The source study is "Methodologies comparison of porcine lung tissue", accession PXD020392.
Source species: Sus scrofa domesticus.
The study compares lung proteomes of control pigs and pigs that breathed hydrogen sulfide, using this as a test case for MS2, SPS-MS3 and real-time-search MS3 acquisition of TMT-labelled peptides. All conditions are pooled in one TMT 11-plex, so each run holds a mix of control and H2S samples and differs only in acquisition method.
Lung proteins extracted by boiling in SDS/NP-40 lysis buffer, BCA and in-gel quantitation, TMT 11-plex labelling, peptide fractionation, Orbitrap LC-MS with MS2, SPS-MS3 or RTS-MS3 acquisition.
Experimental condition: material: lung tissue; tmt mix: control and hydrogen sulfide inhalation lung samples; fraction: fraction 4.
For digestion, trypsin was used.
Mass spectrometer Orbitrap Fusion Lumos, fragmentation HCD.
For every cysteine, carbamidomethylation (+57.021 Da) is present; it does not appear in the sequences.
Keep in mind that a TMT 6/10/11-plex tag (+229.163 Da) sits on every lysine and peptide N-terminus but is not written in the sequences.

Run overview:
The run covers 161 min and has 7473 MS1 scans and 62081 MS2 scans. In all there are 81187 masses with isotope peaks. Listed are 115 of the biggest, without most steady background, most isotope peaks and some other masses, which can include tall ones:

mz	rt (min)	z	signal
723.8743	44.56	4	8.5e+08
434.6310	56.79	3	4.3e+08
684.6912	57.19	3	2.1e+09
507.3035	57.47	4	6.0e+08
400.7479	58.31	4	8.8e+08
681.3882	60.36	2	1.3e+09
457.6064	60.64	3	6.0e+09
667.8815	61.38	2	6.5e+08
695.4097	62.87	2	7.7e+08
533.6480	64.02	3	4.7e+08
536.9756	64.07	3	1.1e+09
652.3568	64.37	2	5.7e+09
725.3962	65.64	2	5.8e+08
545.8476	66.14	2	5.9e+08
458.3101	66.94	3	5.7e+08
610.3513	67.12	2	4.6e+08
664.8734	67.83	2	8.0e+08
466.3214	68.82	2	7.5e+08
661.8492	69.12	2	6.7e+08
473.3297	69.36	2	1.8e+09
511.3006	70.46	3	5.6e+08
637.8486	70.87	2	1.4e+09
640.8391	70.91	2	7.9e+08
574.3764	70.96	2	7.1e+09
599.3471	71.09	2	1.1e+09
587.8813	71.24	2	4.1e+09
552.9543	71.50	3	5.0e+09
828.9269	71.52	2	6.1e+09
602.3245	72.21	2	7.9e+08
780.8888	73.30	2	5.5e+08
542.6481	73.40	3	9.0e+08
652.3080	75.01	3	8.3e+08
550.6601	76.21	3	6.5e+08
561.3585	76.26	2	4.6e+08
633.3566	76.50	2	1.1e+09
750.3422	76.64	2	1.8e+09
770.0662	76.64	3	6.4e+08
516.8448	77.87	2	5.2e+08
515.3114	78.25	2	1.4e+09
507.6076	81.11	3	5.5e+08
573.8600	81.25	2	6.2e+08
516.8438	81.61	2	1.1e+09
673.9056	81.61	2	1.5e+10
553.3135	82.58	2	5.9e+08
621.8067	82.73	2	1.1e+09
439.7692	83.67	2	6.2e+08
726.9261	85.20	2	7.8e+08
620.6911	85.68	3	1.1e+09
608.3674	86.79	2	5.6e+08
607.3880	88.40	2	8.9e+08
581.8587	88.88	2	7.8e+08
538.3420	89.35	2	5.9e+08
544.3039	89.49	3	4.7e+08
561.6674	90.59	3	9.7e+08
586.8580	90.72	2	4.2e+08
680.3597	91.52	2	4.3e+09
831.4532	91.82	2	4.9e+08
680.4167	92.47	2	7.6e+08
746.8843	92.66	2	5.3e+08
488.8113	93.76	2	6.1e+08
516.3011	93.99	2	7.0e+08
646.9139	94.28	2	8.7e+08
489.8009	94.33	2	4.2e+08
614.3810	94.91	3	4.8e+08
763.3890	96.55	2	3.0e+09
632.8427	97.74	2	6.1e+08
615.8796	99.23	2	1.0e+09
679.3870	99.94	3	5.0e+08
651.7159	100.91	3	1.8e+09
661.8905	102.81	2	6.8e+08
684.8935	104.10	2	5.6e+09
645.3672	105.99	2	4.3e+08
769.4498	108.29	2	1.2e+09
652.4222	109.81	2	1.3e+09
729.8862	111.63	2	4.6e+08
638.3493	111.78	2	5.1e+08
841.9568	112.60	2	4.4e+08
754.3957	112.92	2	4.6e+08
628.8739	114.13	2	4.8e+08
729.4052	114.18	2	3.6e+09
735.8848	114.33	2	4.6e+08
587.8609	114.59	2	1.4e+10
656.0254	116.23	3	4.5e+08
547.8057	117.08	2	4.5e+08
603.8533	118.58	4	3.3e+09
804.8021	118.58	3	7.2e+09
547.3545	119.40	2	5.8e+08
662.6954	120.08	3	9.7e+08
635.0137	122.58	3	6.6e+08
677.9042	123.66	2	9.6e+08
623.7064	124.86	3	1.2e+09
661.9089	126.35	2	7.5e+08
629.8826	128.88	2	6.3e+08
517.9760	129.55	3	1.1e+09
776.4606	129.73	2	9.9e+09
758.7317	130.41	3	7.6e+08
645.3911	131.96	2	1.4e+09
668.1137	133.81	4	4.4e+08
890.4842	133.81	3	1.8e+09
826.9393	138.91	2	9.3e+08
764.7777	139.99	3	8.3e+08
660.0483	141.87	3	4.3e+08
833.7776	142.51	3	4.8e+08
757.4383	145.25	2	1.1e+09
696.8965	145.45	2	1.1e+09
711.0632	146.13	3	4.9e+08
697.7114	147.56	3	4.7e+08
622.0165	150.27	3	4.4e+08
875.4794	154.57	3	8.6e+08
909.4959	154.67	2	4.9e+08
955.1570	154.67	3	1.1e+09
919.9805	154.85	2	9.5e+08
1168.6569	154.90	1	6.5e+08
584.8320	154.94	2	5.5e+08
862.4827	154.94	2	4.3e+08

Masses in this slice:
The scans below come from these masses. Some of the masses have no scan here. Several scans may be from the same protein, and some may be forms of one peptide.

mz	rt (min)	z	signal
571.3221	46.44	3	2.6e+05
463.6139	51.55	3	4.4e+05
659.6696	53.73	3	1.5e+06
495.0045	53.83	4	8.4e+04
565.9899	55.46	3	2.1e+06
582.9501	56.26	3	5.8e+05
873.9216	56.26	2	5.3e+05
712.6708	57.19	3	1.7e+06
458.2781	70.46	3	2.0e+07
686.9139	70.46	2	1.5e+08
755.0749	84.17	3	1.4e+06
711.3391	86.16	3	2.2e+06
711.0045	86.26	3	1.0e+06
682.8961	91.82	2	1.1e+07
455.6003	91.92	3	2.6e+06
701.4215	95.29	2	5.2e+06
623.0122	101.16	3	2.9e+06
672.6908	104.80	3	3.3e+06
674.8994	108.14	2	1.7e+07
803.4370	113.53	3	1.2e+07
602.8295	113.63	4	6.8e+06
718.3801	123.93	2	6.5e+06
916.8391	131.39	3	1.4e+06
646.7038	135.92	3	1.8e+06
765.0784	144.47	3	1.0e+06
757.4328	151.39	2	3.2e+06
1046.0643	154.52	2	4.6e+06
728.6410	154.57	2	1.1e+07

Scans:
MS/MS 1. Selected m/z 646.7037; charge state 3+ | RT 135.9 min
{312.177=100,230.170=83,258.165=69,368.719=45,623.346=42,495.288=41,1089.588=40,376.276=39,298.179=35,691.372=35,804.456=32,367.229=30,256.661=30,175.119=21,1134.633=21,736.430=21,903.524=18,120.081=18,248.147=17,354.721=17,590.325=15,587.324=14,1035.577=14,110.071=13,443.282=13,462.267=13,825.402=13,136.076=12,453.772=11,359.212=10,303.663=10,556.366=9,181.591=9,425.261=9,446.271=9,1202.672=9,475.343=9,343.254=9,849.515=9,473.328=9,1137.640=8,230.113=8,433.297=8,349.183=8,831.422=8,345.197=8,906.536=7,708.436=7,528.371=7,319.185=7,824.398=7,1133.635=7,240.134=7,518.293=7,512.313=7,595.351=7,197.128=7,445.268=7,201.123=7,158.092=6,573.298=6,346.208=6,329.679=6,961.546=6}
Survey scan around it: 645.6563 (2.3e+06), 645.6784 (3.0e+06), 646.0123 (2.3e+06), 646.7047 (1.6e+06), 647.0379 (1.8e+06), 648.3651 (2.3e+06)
Fragment matches:
  175.119 y1
  349.183 y3
  462.267 y4
  590.325 y5
  691.372 y6
  804.456 y7
  903.524 y8
  1089.588 y10
  1202.672 y11
  367.229 b1
  495.288 b2
  248.147 b2 2+
  623.346 b3
  312.177 b3 2+
  736.430 b4
  368.719 b4 2+
  849.515 b5
  425.261 b5 2+
  906.536 b6
  453.772 b6 2+
  1035.577 b7
  518.293 b7 2+
  158.092 y1-NH3
  573.298 y5-NH3
  303.663 b3-NH3 2+
  595.351 a3
  708.436 a4
  201.123 LS internal
  230.113 TQ internal
  110.071 H immonium
  230.170 whole tag
Proposed sequence: HQQLLGEVLTQLSSR
Reliability: 0.99

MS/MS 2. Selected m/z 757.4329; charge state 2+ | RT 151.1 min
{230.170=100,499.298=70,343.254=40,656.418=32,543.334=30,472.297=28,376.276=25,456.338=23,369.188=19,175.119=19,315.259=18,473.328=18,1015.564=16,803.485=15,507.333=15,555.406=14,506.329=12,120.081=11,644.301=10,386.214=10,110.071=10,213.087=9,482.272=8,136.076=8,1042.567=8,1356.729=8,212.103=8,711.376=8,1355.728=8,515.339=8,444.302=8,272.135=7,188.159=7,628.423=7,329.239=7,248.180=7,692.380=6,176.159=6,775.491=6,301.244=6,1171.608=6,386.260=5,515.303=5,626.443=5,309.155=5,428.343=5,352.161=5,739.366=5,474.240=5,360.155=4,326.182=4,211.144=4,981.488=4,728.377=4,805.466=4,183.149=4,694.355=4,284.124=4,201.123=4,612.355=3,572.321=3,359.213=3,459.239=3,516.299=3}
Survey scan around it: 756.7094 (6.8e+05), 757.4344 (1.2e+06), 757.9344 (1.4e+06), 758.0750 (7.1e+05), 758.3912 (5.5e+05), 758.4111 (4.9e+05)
Fragment matches:
  175.119 y1
  386.214 y3
  499.298 y4
  711.376 y6
  1042.567 y9
  1171.608 y10
  343.254 b1
  472.297 b2
  543.334 b3
  656.418 b4
  803.485 b5
  1015.564 b7
  272.135 y2-NH3
  369.188 y3-NH3
  482.272 y4-NH3
  694.355 y6-NH3
  315.259 a1
  444.302 a2
  515.339 a3
  628.423 a4
  775.491 a5
  183.149 LP-CO internal
  211.144 LP internal
  212.103 PN internal
  213.087 PD internal
  360.155 FPD internal
  120.081 F immonium
  230.170 whole tag
Proposed sequence: LEALFPDLPNR
Reliability: 0.99

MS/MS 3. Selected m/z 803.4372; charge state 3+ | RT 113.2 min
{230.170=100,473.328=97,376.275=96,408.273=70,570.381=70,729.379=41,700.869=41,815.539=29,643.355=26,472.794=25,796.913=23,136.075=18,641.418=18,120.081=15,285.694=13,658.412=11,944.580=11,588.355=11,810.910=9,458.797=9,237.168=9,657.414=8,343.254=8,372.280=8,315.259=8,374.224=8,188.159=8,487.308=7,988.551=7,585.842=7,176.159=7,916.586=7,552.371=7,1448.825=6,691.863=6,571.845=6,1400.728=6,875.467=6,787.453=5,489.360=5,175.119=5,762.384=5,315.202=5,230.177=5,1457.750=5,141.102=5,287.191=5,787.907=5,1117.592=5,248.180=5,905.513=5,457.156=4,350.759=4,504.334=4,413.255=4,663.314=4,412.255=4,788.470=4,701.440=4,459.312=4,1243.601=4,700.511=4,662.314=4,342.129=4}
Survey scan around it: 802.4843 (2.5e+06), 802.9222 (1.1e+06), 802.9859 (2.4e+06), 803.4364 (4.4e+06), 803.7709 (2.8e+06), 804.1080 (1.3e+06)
Fragment matches:
  376.275 y1
  473.328 y2
  237.168 y2 2+
  570.381 y3
  285.694 y3 2+
  641.418 y4
  343.254 b1
  700.511 b2
  350.759 b2 2+
  815.539 b3
  408.273 b3 2+
  944.580 b4
  472.794 b4 2+
  585.842 b6 2+
  643.355 b7 2+
  1400.728 b8
  700.869 b8 2+
  1457.750 b9
  729.379 b9 2+
  810.910 b10 2+
  552.371 y3-H2O
  691.863 b8-H2O 2+
  315.259 a1
  916.586 a4
  342.129 DEP internal
  457.156 PEDD internal
  120.081 F immonium
  136.075 Y immonium
  230.170 whole tag
Proposed sequence: IKDEPEDDGYFAPPK
Reliability: 0.99

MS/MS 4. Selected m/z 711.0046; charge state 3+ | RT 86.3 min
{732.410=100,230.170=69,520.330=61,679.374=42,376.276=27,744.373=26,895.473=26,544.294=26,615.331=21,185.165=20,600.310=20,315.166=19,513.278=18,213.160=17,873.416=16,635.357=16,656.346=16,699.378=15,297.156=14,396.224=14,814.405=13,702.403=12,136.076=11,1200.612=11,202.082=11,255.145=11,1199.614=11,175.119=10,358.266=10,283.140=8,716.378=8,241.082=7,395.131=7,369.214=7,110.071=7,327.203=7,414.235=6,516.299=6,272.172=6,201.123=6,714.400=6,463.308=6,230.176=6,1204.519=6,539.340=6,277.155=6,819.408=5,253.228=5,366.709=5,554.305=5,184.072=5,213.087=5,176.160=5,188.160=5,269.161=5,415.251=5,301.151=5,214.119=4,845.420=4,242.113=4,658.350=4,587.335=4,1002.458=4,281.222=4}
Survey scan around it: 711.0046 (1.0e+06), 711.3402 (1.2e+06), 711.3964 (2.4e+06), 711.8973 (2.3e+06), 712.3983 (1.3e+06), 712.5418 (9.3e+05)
Fragment matches:
  175.119 y1
  272.172 y2
  513.278 y5
  600.310 y6
  699.378 y7
  814.405 y8
  415.251 b3
  544.294 b4
  615.331 b5
  744.373 b6
  873.416 b7
  1002.458 b8
  1204.519 b10
  255.145 y2-NH3
  516.299 a4
  587.335 a5
  716.378 a6
  845.420 a7
  242.113 SPG internal
  230.170 whole tag
Proposed sequence: AGGEAEEESDLDVSPGSPR
Reliability: 0.99

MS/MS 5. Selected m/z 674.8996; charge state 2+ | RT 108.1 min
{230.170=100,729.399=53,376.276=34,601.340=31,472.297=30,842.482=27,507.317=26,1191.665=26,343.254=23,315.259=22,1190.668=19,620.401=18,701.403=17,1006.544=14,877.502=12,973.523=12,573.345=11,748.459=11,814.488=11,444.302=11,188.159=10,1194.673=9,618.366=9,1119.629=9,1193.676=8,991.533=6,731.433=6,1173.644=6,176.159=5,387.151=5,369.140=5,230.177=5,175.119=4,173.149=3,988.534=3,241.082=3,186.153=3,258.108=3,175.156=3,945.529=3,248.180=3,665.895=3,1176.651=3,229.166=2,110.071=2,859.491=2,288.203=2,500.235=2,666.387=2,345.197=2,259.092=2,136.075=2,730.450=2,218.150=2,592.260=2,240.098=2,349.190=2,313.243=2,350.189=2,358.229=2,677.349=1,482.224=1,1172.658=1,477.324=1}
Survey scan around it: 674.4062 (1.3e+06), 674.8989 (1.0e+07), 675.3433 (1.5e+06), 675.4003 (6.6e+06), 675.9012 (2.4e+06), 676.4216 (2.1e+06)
Fragment matches:
  376.276 y1
  507.317 y2
  620.401 y3
  748.459 y4
  877.502 y5
  1006.544 y6
  343.254 b1
  472.297 b2
  601.340 b3
  729.399 b4
  842.482 b5
  973.523 b6
  730.450 y4-H2O
  731.433 y4-NH3
  859.491 y5-H2O
  988.534 y6-H2O
  315.259 a1
  444.302 a2
  573.345 a3
  701.403 a4
  814.488 a5
  945.529 a6
  665.895 prec-H2O 2+
  666.387 prec-NH3 2+
  240.098 EQ-H2O internal
  241.082 EE-H2O internal
  258.108 EQ internal
  259.092 EE internal
  369.140 EEQ-H2O internal
  387.151 EEQ internal
  500.235 EEQL internal
  230.170 whole tag
Proposed sequence: LEEQLMK
Reliability: 0.99

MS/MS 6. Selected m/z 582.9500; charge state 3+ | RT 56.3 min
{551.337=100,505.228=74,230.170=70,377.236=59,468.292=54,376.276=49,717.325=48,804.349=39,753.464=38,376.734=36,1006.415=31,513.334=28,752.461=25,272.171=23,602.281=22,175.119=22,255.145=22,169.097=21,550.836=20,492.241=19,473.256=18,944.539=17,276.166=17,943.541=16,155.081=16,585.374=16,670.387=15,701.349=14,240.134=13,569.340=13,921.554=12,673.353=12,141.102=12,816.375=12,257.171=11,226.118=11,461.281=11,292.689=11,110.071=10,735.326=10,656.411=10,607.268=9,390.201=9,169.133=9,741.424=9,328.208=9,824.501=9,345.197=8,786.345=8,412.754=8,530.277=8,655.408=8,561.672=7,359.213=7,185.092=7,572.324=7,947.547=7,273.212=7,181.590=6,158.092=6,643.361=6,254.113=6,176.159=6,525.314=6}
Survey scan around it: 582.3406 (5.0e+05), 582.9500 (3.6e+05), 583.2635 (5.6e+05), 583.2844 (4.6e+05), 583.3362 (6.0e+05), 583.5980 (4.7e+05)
Fragment matches:
  175.119 y1
  272.171 y2
  468.292 y4
  569.340 y5
  670.387 y6
  741.424 y7
  359.213 b1
  473.256 b2
  717.325 b4
  804.349 b5
  1006.415 b7
  158.092 y1-NH3
  255.145 y2-NH3
  276.166 y5-H2O 2+
  786.345 b5-H2O
  230.170 whole tag
Proposed sequence: ENEDSSDATTPVPR
Reliability: 0.99

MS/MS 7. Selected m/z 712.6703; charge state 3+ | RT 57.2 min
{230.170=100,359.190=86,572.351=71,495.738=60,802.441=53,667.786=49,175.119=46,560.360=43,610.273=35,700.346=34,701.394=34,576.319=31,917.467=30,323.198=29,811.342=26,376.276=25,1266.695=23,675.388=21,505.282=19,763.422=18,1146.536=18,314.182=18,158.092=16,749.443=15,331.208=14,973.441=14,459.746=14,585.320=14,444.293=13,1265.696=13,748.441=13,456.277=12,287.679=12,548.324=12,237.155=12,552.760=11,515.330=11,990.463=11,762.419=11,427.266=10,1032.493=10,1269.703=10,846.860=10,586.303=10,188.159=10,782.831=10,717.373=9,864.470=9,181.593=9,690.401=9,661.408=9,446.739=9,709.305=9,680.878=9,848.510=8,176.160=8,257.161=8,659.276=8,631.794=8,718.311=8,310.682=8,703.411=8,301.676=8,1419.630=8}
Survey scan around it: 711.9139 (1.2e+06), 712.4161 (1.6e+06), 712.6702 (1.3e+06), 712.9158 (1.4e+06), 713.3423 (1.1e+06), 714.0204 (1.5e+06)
Fragment matches:
  175.119 y1
  331.208 y3
  444.293 y4
  515.330 y5
  572.351 y6
  701.394 y7
  802.441 y8
  917.467 y9
  1032.493 y10
  1146.536 y11
  1419.630 y14
  237.155 b2 2+
  301.676 b3 2+
  717.373 b4
  359.190 b4 2+
  990.463 b7
  495.738 b7 2+
  552.760 b8 2+
  610.273 b9 2+
  667.786 b10 2+
  718.311 b11 2+
  782.831 b12 2+
  811.342 b13 2+
  846.860 b14 2+
  158.092 y1-NH3
  257.161 y2-NH3
  314.182 y3-NH3
  427.266 y4-NH3
  456.277 b2-NH3
  585.320 b3-NH3
  700.346 b4-NH3
  973.441 b7-NH3
  659.276 b10-NH3 2+
  709.305 b11-H2O 2+
  230.170 whole tag
Proposed sequence: SREDTGDNDDTEGAIGVR
Reliability: 0.99
Apparently also in the isolation window: TSSAVSTPSK/2 at m/z 711.91, with y1 376.276, b3 505.282, y3 560.360, b4 576.319, y4 661.408, b5 675.388, y5 748.441, b6 762.419

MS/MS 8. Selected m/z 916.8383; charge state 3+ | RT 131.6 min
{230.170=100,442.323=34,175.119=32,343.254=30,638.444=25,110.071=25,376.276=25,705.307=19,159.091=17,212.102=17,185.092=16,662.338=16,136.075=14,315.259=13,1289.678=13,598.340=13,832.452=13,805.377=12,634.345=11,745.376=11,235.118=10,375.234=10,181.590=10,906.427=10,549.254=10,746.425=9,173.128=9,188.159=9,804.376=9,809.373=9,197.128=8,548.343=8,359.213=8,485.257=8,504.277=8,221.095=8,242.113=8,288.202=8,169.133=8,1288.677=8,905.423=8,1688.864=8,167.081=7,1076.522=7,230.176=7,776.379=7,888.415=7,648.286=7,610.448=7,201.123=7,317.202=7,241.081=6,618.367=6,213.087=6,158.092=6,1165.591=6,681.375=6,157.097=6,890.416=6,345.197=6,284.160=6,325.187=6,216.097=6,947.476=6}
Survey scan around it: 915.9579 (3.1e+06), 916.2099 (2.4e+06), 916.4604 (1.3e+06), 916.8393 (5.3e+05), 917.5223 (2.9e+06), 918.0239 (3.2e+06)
Fragment matches:
  175.119 y1
  1165.591 y10
  1688.864 y15
  343.254 b1
  442.323 b2
  638.444 b4
  158.092 y1-NH3
  315.259 a1
  610.448 a4
  284.160 VPS internal
  325.187 PNL internal
  110.071 H immonium
  136.075 Y immonium
  230.170 whole tag
Proposed sequence: LVPVPSTHPNLQAYLQGNTQVSR
Reliability: 0.90
Apparently also in the isolation window: CEEGVTVTTPSMSGTGSYLALPALTNTHHELR/4 at m/z 915.46, with y2 288.202, b3 648.286, b4 705.307, b5 804.376, b6 905.423, y11 1288.677

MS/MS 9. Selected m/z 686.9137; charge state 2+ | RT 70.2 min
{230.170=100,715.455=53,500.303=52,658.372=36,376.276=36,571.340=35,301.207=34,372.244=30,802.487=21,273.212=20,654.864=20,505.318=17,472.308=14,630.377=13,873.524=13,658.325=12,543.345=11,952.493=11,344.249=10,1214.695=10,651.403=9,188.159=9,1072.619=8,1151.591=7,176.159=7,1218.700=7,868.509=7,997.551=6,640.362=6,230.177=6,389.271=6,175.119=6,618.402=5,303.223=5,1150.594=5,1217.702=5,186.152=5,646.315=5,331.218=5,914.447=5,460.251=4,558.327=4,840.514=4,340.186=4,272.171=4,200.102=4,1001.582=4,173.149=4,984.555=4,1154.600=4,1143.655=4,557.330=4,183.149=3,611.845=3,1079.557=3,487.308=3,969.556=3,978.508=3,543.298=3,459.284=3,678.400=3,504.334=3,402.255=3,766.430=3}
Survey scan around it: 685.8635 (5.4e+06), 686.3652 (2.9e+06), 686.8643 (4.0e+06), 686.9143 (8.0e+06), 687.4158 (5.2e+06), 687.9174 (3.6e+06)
Fragment matches:
  376.276 y1
  505.318 y2
  618.402 y3
  715.455 y4
  802.487 y5
  873.524 y6
  1001.582 y7
  1072.619 y8
  301.207 b1
  372.244 b2
  500.303 b3
  571.340 b4
  658.372 b5
  868.509 b7
  997.551 b8
  487.308 y2-H2O
  984.555 y7-NH3
  640.362 b5-H2O
  273.212 a1
  344.249 a2
  472.308 a3
  543.345 a4
  630.377 a5
  840.514 a7
  969.556 a8
  678.400 prec-NH3 2+
  200.102 AQ internal
  340.186 PLE internal
  230.170 whole tag
Proposed sequence: AAQASPLEK
Reliability: 0.99

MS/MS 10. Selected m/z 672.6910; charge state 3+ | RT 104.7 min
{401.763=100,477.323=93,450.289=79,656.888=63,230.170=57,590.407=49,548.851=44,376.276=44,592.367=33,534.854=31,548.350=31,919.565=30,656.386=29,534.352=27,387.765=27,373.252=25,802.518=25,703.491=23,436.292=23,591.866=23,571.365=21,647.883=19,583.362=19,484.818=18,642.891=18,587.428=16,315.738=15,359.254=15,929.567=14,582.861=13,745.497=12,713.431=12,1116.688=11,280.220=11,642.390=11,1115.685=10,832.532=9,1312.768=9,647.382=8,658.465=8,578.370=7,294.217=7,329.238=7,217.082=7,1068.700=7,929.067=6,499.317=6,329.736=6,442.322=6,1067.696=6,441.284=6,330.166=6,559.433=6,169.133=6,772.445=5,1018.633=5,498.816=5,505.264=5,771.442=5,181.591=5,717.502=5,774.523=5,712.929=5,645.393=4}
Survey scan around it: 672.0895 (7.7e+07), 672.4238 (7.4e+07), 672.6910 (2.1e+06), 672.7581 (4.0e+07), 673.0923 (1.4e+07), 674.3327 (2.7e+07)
Fragment matches: none
Proposed sequence: none found

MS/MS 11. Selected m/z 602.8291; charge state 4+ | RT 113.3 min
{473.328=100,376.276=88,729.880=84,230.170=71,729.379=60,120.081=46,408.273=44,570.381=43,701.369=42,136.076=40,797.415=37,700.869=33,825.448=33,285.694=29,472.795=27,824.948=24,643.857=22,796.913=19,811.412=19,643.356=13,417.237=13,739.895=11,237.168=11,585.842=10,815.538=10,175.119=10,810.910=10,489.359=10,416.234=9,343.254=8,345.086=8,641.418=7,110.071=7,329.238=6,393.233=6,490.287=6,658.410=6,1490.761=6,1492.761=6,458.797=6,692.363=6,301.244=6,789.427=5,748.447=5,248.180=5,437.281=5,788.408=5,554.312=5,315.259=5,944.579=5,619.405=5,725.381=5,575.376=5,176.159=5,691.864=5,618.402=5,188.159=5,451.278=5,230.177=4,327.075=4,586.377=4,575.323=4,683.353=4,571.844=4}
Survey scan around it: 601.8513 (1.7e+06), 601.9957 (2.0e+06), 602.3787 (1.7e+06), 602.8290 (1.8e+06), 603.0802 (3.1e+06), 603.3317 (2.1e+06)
Same neutral mass as scan 3, in a different charge state and at about the same time. Recurring here: that scan's b9 2+, b10 2+, y1, y2, y2 2+, y3, y3 2+ and y4.
Fragment matches:
  376.276 y1
  473.328 y2
  237.168 y2 2+
  570.381 y3
  285.694 y3 2+
  641.418 y4
  343.254 b1
  815.538 b3
  408.273 b3 2+
  944.579 b4
  472.795 b4 2+
  585.842 b6 2+
  643.356 b7 2+
  700.869 b8 2+
  729.379 b9 2+
  810.910 b10 2+
  691.864 b8-H2O 2+
  315.259 a1
  120.081 F immonium
  136.076 Y immonium
  230.170 whole tag
  692.363 b8-H2O 2+ iso1
  701.369 b8 2+ iso1
  729.880 b9 2+ iso1
  811.412 b10 2+ iso1
Proposed sequence: IKDEPEDDGYFAPPK
Reliability: 0.99

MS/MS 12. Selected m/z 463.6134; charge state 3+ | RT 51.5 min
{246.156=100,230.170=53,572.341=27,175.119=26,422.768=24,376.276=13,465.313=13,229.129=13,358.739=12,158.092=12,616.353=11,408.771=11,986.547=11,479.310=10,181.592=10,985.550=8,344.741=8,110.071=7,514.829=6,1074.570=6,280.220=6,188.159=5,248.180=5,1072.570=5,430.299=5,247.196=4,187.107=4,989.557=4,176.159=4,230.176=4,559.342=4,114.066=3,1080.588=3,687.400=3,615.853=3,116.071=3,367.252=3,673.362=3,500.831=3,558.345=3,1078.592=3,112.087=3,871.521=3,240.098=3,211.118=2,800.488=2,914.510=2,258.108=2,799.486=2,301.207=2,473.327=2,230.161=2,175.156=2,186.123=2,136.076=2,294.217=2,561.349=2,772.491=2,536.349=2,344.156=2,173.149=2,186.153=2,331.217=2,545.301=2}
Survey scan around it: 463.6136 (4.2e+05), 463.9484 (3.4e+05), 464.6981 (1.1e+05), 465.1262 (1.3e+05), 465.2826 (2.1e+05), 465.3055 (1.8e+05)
Fragment matches:
  175.119 y1
  246.156 y2
  545.301 y5
  673.362 y6
  294.217 b1 2+
  358.739 b2 2+
  422.768 b3 2+
  479.310 b4 2+
  514.829 b5 2+
  572.341 b6 2+
  158.092 y1-NH3
  229.129 y2-NH3
  344.156 y3-NH3
  240.098 EQ-H2O internal
  258.108 EQ internal
  112.087 R-NH3 immonium
  230.170 whole tag
Proposed sequence: KEQLADAR
Reliability: 0.99

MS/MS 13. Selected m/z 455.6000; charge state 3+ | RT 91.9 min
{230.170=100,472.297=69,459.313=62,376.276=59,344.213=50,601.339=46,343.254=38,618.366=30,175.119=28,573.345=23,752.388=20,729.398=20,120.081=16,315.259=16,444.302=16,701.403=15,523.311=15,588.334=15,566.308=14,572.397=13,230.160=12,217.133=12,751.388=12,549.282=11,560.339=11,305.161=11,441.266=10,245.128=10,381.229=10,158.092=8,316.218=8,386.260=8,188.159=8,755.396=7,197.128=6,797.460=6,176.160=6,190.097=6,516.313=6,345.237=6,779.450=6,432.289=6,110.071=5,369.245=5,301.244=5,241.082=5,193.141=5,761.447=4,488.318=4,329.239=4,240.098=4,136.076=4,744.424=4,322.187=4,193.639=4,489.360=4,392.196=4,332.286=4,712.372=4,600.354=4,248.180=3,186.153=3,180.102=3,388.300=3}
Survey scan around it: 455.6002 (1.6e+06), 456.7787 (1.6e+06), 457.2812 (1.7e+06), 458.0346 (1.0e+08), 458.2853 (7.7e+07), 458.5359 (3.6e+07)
Relative to scan 5, the neutral mass is about 15.99 Da heavier. The peaks in common include scan 5's b1, b2, b3, b4 and y1. Moved by the same mass: that scan's y2 to 523.311.
Fragment matches:
  376.276 y1
  523.311 y2
  343.254 b1
  472.297 b2
  601.339 b3
  729.398 b4
  459.313 y2-CH4SO
  572.397 y3-CH4SO
  712.372 b4-NH3
  315.259 a1
  444.302 a2
  573.345 a3
  701.403 a4
  230.170 whole tag
Proposed sequence: LEEQLM(ox)K
Reliability: 0.99

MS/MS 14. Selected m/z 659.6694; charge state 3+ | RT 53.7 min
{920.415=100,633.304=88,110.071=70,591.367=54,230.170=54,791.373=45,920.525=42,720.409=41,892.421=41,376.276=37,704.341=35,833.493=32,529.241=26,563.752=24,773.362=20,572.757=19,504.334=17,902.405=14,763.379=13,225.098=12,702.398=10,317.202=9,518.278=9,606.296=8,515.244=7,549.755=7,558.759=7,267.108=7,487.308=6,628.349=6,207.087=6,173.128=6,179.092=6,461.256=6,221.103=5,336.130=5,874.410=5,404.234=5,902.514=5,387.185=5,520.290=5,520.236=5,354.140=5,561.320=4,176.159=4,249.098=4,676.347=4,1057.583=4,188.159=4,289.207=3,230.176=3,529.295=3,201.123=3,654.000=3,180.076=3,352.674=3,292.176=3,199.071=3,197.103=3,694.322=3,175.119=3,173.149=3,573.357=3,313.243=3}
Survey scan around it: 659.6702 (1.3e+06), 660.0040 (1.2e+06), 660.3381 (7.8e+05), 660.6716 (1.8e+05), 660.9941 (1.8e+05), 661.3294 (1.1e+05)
Fragment matches:
  376.276 y1
  504.334 y2
  591.367 y3
  720.409 y4
  833.493 y5
  920.525 y6
  1057.583 y7
  529.295 y7 2+
  317.202 b1
  404.234 b2
  461.256 b3
  518.278 b4
  633.304 b5
  704.341 b6
  791.373 b7
  920.415 b8
  529.241 b9 2+
  572.757 b10 2+
  487.308 y2-NH3
  573.357 y3-H2O
  702.398 y4-H2O
  902.514 y6-H2O
  520.290 y7-H2O 2+
  773.362 b7-H2O
  902.405 b8-H2O
  520.236 b9-H2O 2+
  563.752 b10-H2O 2+
  289.207 a1
  676.347 a6
  763.379 a7
  892.421 a8
  654.000 prec-NH3 3+
  173.128 SL-CO internal
  197.103 HS-CO internal
  201.123 SL internal
  207.087 HS-H2O internal
  225.098 HS internal
  249.098 EH-H2O internal
  267.108 EH internal
  336.130 SEH-H2O internal
  354.140 SEH internal
  110.071 H immonium
  230.170 whole tag
Proposed sequence: SSGGDASEHSLESQK
Reliability: 0.99

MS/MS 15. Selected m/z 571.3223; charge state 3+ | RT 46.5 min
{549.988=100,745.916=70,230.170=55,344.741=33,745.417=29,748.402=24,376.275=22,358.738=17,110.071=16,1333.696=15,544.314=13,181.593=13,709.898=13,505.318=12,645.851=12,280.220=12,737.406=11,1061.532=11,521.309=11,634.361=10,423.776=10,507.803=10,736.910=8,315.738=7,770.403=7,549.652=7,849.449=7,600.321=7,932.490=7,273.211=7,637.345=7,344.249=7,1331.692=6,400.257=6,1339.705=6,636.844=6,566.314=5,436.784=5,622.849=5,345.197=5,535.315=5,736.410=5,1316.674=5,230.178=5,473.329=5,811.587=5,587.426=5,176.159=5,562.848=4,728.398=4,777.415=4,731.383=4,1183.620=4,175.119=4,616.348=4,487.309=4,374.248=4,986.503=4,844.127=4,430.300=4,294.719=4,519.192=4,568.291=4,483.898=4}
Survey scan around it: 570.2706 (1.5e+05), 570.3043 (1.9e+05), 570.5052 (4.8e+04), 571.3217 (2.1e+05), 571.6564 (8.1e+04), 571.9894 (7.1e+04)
Fragment matches:
  376.275 y1
  505.318 y2
  634.361 y3
  748.402 y4
  849.449 y5
  587.426 b1
  358.738 b2 2+
  487.309 y2-H2O
  616.348 y3-H2O
  731.383 y4-NH3
  932.490 y6-CH4SO
  1061.532 y7-CH4SO
  549.988 prec-CH4SO 3+
  230.170 whole tag
Proposed sequence: KEM(ox)TNEEK
Reliability: 0.90

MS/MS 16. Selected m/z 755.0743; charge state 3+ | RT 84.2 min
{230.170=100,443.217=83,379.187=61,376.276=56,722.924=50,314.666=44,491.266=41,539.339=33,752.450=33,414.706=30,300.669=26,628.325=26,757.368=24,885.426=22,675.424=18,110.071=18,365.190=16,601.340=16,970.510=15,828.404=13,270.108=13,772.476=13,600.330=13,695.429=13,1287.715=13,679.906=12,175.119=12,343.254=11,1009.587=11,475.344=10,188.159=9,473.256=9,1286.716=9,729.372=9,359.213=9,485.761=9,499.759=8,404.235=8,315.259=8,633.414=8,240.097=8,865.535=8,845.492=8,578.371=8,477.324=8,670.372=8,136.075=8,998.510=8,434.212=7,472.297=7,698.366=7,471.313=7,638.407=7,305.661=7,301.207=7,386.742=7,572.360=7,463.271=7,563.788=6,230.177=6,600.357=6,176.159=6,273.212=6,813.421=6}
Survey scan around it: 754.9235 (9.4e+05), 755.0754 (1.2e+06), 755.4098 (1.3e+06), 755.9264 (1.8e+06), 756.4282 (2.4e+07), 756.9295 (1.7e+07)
Fragment matches:
  376.276 y1
  539.339 y2
  638.407 y3
  695.429 y4
  752.450 y5
  865.535 y6
  1009.587 y8
  404.235 b2
  491.266 b3
  628.325 b4
  314.666 b4 2+
  757.368 b5
  379.187 b5 2+
  828.404 b6
  414.706 b6 2+
  885.426 b7
  443.217 b7 2+
  998.510 b8
  499.759 b8 2+
  563.788 b9 2+
  473.256 b3-H2O
  305.661 b4-H2O 2+
  434.212 b7-H2O 2+
  463.271 a3
  600.330 a4
  729.372 a5
  970.510 a8
  110.071 H immonium
  136.075 Y immonium
  230.170 whole tag
Proposed sequence: SSSHEAGLQQGSLGGVYK
Reliability: 0.99

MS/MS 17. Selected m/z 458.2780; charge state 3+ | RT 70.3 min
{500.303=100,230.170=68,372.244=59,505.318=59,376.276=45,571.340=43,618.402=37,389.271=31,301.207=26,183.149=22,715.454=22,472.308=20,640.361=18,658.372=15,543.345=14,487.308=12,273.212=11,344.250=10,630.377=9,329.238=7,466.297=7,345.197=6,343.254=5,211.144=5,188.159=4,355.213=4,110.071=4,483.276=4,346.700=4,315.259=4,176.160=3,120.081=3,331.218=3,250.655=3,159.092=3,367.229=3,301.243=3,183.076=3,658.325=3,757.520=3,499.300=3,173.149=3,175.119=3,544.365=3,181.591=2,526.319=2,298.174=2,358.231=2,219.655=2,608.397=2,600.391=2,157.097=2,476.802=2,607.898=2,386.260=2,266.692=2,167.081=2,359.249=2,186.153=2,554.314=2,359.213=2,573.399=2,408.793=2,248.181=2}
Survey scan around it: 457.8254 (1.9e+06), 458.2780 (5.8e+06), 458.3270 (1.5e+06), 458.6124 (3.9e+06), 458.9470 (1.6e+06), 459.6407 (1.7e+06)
Same neutral mass as scan 9, in a different charge state and at about the same time. The peaks in common include scan 9's b2, b3, b4, b5, y1, y2, y3 and y4.
Fragment matches:
  376.276 y1
  505.318 y2
  618.402 y3
  715.454 y4
  358.231 y4 2+
  301.207 b1
  372.244 b2
  500.303 b3
  571.340 b4
  658.372 b5
  359.249 y1-NH3
  487.308 y2-H2O
  600.391 y3-H2O
  483.276 b3-NH3
  554.314 b4-NH3
  640.361 b5-H2O
  273.212 a1
  344.250 a2
  472.308 a3
  543.345 a4
  630.377 a5
  183.149 PL-CO internal
  211.144 PL internal
  298.174 SPL internal
  230.170 whole tag
Proposed sequence: AAQASPLEK
Reliability: 0.99

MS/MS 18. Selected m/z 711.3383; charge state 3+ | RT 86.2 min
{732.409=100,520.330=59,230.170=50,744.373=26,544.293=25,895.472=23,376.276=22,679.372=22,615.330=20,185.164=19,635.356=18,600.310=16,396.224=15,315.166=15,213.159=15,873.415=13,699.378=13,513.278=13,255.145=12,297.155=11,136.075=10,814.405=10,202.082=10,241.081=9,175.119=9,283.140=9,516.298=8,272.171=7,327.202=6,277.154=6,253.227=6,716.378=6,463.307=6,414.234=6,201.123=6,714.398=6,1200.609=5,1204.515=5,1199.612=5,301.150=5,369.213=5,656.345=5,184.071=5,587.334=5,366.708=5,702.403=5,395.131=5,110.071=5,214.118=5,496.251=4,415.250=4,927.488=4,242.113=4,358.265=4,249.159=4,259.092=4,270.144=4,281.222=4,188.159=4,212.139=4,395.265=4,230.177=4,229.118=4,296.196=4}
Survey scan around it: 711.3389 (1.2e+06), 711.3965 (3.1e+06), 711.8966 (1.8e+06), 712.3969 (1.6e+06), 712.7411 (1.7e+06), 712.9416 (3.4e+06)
Fragment matches:
  175.119 y1
  272.171 y2
  513.278 y5
  600.310 y6
  699.378 y7
  814.405 y8
  927.488 y9
  415.250 b3
  544.293 b4
  615.330 b5
  744.373 b6
  873.415 b7
  1204.515 b10
  255.145 y2-NH3
  496.251 y5-NH3
  516.298 a4
  587.334 a5
  716.378 a6
  242.113 SPG internal
  230.170 whole tag
Proposed sequence: AGGEAEEESDLDVSPGSPR as its M+1 isotope
Reliability: 0.99

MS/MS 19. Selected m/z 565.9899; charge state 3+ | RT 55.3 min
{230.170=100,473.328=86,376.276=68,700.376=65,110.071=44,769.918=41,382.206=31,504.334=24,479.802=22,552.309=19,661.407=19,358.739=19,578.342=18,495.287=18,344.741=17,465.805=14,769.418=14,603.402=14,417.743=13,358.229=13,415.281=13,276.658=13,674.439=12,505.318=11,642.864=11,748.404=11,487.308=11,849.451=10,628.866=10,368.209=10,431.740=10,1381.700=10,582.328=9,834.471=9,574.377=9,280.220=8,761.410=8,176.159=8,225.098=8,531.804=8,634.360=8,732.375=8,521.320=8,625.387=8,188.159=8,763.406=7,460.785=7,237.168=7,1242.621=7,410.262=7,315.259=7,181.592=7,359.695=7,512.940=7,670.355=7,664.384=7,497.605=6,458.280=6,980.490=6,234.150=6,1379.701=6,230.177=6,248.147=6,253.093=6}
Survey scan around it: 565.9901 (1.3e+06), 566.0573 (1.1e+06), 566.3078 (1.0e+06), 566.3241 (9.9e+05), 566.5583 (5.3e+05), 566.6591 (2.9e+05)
Against scan 15, the neutral mass is about 16.00 Da lighter. Recurring here: scan 15's b2 2+, y1, y2, y3, y4 and y5.
Fragment matches:
  376.276 y1
  505.318 y2
  634.360 y3
  748.404 y4
  849.451 y5
  980.490 y6
  358.739 b2 2+
  531.804 b5 2+
  487.308 y2-H2O
  230.170 whole tag
Proposed sequence: KEMTNEEK
Reliability: 0.90
Apparently also in the isolation window: QHGPNVCAVQK/3 at m/z 565.98, with b2 495.287, y2 504.334, b3 552.309, y3 603.402, y4 674.439, b5 763.406, y5 834.471

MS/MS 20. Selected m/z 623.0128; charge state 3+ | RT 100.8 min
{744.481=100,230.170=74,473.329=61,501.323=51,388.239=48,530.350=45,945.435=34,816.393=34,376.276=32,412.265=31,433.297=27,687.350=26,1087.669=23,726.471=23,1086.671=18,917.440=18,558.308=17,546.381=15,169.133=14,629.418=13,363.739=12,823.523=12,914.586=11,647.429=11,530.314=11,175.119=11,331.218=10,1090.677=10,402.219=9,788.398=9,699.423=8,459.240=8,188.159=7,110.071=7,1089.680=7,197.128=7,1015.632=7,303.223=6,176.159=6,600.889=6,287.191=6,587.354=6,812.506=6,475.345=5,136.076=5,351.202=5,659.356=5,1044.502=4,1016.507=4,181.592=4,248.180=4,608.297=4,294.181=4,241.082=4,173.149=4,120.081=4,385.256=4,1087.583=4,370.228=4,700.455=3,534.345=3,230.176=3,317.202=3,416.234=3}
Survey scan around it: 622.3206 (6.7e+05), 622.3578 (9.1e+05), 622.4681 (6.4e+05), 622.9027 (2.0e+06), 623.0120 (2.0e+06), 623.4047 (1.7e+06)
Fragment matches:
  376.276 y1
  473.329 y2
  530.350 y3
  629.418 y4
  726.471 y5
  363.739 y5 2+
  823.523 y6
  412.265 y6 2+
  287.191 b1
  402.219 b2
  459.240 b3
  558.308 b4
  687.350 b5
  816.393 b6
  945.435 b7
  1044.502 b8
  530.314 a4
  659.356 a5
  788.398 a6
  917.440 a7
  1016.507 a8
  294.181 VPP internal
  351.202 PPVG internal
  230.170 whole tag
Proposed sequence: GDGVEEEVPPVGPK
Reliability: 0.99
Apparently also in the isolation window: TGIPTLGK/2 at m/z 622.90, with b2 388.239, y2 433.297, b3 501.323, y3 546.381, y4 647.429, b5 699.423, y5 744.481, b6 812.506, y7 914.586

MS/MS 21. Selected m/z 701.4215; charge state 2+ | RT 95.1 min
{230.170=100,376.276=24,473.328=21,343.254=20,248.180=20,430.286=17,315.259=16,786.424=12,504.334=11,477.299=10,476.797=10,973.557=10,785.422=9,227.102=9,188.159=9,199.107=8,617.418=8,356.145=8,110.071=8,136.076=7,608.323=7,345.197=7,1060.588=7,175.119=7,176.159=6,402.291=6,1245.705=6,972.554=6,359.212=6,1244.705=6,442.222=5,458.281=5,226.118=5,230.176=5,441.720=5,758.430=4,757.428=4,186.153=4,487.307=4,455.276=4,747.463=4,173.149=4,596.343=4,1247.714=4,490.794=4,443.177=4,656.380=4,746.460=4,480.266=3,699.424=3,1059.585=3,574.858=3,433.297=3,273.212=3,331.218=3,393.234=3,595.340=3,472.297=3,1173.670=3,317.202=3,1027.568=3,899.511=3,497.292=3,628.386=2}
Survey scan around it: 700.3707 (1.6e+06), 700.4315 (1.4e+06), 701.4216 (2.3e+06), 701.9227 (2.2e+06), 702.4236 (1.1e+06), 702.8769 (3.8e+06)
Fragment matches:
  376.276 y1
  504.334 y2
  617.418 y3
  746.460 y4
  972.554 y6
  1059.585 y7
  343.254 b1
  430.286 b2
  656.380 b4
  785.422 b5
  487.307 y2-NH3
  315.259 a1
  402.291 a2
  628.386 a4
  757.428 a5
  356.145 PEE internal
  443.177 SPEE internal
  230.170 whole tag
Proposed sequence: LSPEEIQK
Reliability: 0.99

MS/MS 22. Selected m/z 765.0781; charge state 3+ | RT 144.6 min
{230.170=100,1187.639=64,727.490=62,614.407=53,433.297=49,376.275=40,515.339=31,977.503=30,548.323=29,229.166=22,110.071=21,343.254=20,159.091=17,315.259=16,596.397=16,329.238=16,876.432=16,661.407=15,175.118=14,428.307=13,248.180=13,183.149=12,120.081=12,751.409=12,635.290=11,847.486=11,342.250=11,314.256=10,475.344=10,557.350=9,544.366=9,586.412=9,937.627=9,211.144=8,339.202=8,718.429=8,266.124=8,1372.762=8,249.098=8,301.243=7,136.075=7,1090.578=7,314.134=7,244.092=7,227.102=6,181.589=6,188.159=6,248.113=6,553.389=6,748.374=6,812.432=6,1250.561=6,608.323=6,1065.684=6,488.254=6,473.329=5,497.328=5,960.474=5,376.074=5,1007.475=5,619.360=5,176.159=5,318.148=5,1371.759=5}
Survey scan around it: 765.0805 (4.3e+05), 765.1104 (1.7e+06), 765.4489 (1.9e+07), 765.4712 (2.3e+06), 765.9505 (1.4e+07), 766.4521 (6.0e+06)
Fragment matches:
  376.275 y1
  475.344 y2
  718.429 y4
  488.254 b2
  635.290 b3
  748.374 b4
  876.432 b5
  1007.475 b6
  1250.561 b8
  812.432 b5-CH4SO
  230.170 whole tag
Proposed sequence: EEM(ox)LQMQDIVLNEVK
Reliability: 0.90
Apparently also in the isolation window: LPIPESITGFAR/2 at m/z 765.45, with y1 175.118, b3 553.389, y7 751.409, y9 977.503, y11 1187.639

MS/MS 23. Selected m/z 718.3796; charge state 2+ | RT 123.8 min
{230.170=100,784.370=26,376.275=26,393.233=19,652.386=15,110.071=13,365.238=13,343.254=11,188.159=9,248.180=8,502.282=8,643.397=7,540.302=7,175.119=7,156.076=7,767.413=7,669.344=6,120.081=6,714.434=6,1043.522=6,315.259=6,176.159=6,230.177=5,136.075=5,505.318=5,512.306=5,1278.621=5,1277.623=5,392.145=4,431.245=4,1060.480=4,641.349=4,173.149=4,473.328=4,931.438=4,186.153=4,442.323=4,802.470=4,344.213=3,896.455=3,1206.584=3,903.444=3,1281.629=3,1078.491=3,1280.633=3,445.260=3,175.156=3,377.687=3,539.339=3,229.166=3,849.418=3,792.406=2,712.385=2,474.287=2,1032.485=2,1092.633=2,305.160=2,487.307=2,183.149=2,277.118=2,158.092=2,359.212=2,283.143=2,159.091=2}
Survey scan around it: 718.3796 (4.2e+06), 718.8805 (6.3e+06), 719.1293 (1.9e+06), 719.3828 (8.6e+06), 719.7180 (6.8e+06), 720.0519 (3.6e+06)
Fragment matches:
  376.275 y1
  505.318 y2
  652.386 y3
  767.413 y4
  896.455 y5
  1043.522 y6
  393.233 b1
  540.302 b2
  669.344 b3
  784.370 b4
  931.438 b5
  1060.480 b6
  487.307 y2-H2O
  365.238 a1
  512.306 a2
  641.349 a3
  903.444 a5
  1032.485 a6
  392.145 FED internal
  120.081 F immonium
  136.075 Y immonium
  230.170 whole tag
Proposed sequence: YFEDFEK
Reliability: 0.99

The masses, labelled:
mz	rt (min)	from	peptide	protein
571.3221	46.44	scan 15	KEM(ox)TNEEK	TOP1
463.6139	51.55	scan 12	KEQLADAR	TOP1
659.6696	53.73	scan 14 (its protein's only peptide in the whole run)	SSGGDASEHSLESQK	GPATCH8 (rests on one peptide)
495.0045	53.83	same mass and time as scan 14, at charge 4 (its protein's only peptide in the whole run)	SSGGDASEHSLESQK	GPATCH8 (rests on one peptide)
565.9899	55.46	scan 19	KEMTNEEK	TOP1
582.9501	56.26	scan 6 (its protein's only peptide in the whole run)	ENEDSSDATTPVPR	NFRKB (rests on one peptide)
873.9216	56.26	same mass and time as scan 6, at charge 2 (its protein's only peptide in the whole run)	ENEDSSDATTPVPR	NFRKB (rests on one peptide)
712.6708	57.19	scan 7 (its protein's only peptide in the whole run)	SREDTGDNDDTEGAIGVR	Probable ATP-dependent RNA helicase DDX47 (A0A8D0X5Q9) (rests on one peptide)
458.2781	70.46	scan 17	AAQASPLEK	TALDO1
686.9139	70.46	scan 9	AAQASPLEK	TALDO1
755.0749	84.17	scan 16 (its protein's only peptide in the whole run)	SSSHEAGLQQGSLGGVYK	Rap-GAP domain-containing protein (A0A8D0NPQ0) (rests on one peptide)
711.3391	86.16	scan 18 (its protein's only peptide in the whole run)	AGGEAEEESDLDVSPGSPR as its M+1 isotope	CDC37L1 (rests on one peptide)
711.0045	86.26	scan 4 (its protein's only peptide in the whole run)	AGGEAEEESDLDVSPGSPR	CDC37L1 (rests on one peptide)
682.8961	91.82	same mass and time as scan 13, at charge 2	LEEQLM(ox)K	TOP1
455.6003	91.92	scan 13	LEEQLM(ox)K	TOP1
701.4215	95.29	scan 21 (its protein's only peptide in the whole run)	LSPEEIQK	Mitochondria-associated granulocyte macrophage CSF-signaling molecule (A0A8D1TET2) (rests on one peptide)
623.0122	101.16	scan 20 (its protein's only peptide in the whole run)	GDGVEEEVPPVGPK	Protein unc-93 homolog B1 (A0A4X1SWL3) (rests on one peptide)
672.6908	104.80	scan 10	unlabelled	-
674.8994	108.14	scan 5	LEEQLMK	TOP1
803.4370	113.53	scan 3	IKDEPEDDGYFAPPK	TOP1
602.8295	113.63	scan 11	IKDEPEDDGYFAPPK	TOP1
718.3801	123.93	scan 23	YFEDFEK	DNA polymerase (A0A8D0S8Y6)
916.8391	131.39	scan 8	LVPVPSTHPNLQAYLQGNTQVSR	PRUNE
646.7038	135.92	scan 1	HQQLLGEVLTQLSSR	CUL1
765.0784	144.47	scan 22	EEM(ox)LQMQDIVLNEVK	DNA polymerase (A0A8D0S8Y6)
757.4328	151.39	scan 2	LEALFPDLPNR	PRUNE
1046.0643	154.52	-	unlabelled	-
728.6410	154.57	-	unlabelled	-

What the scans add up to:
- Scans 2 and 8: 2 peptides of Exopolyphosphatase PRUNE1 (PRUNE, A0A0B8RZ88). These scans cover residues 201-211 and 326-348 of its 453 residues.
- Scans 3, 5, 11, 12, 13, 15 and 19: 4 peptides of DNA topoisomerase I (TOP1, A0A0B8RT23). These scans cover residues 118-132, 288-295, 659-666 and 698-704 of its 769 residues.
- Scans 22 and 23: 2 peptides of DNA polymerase (A0A8D0S8Y6). These scans cover residues 142-148 and 153-167 of its 373 residues.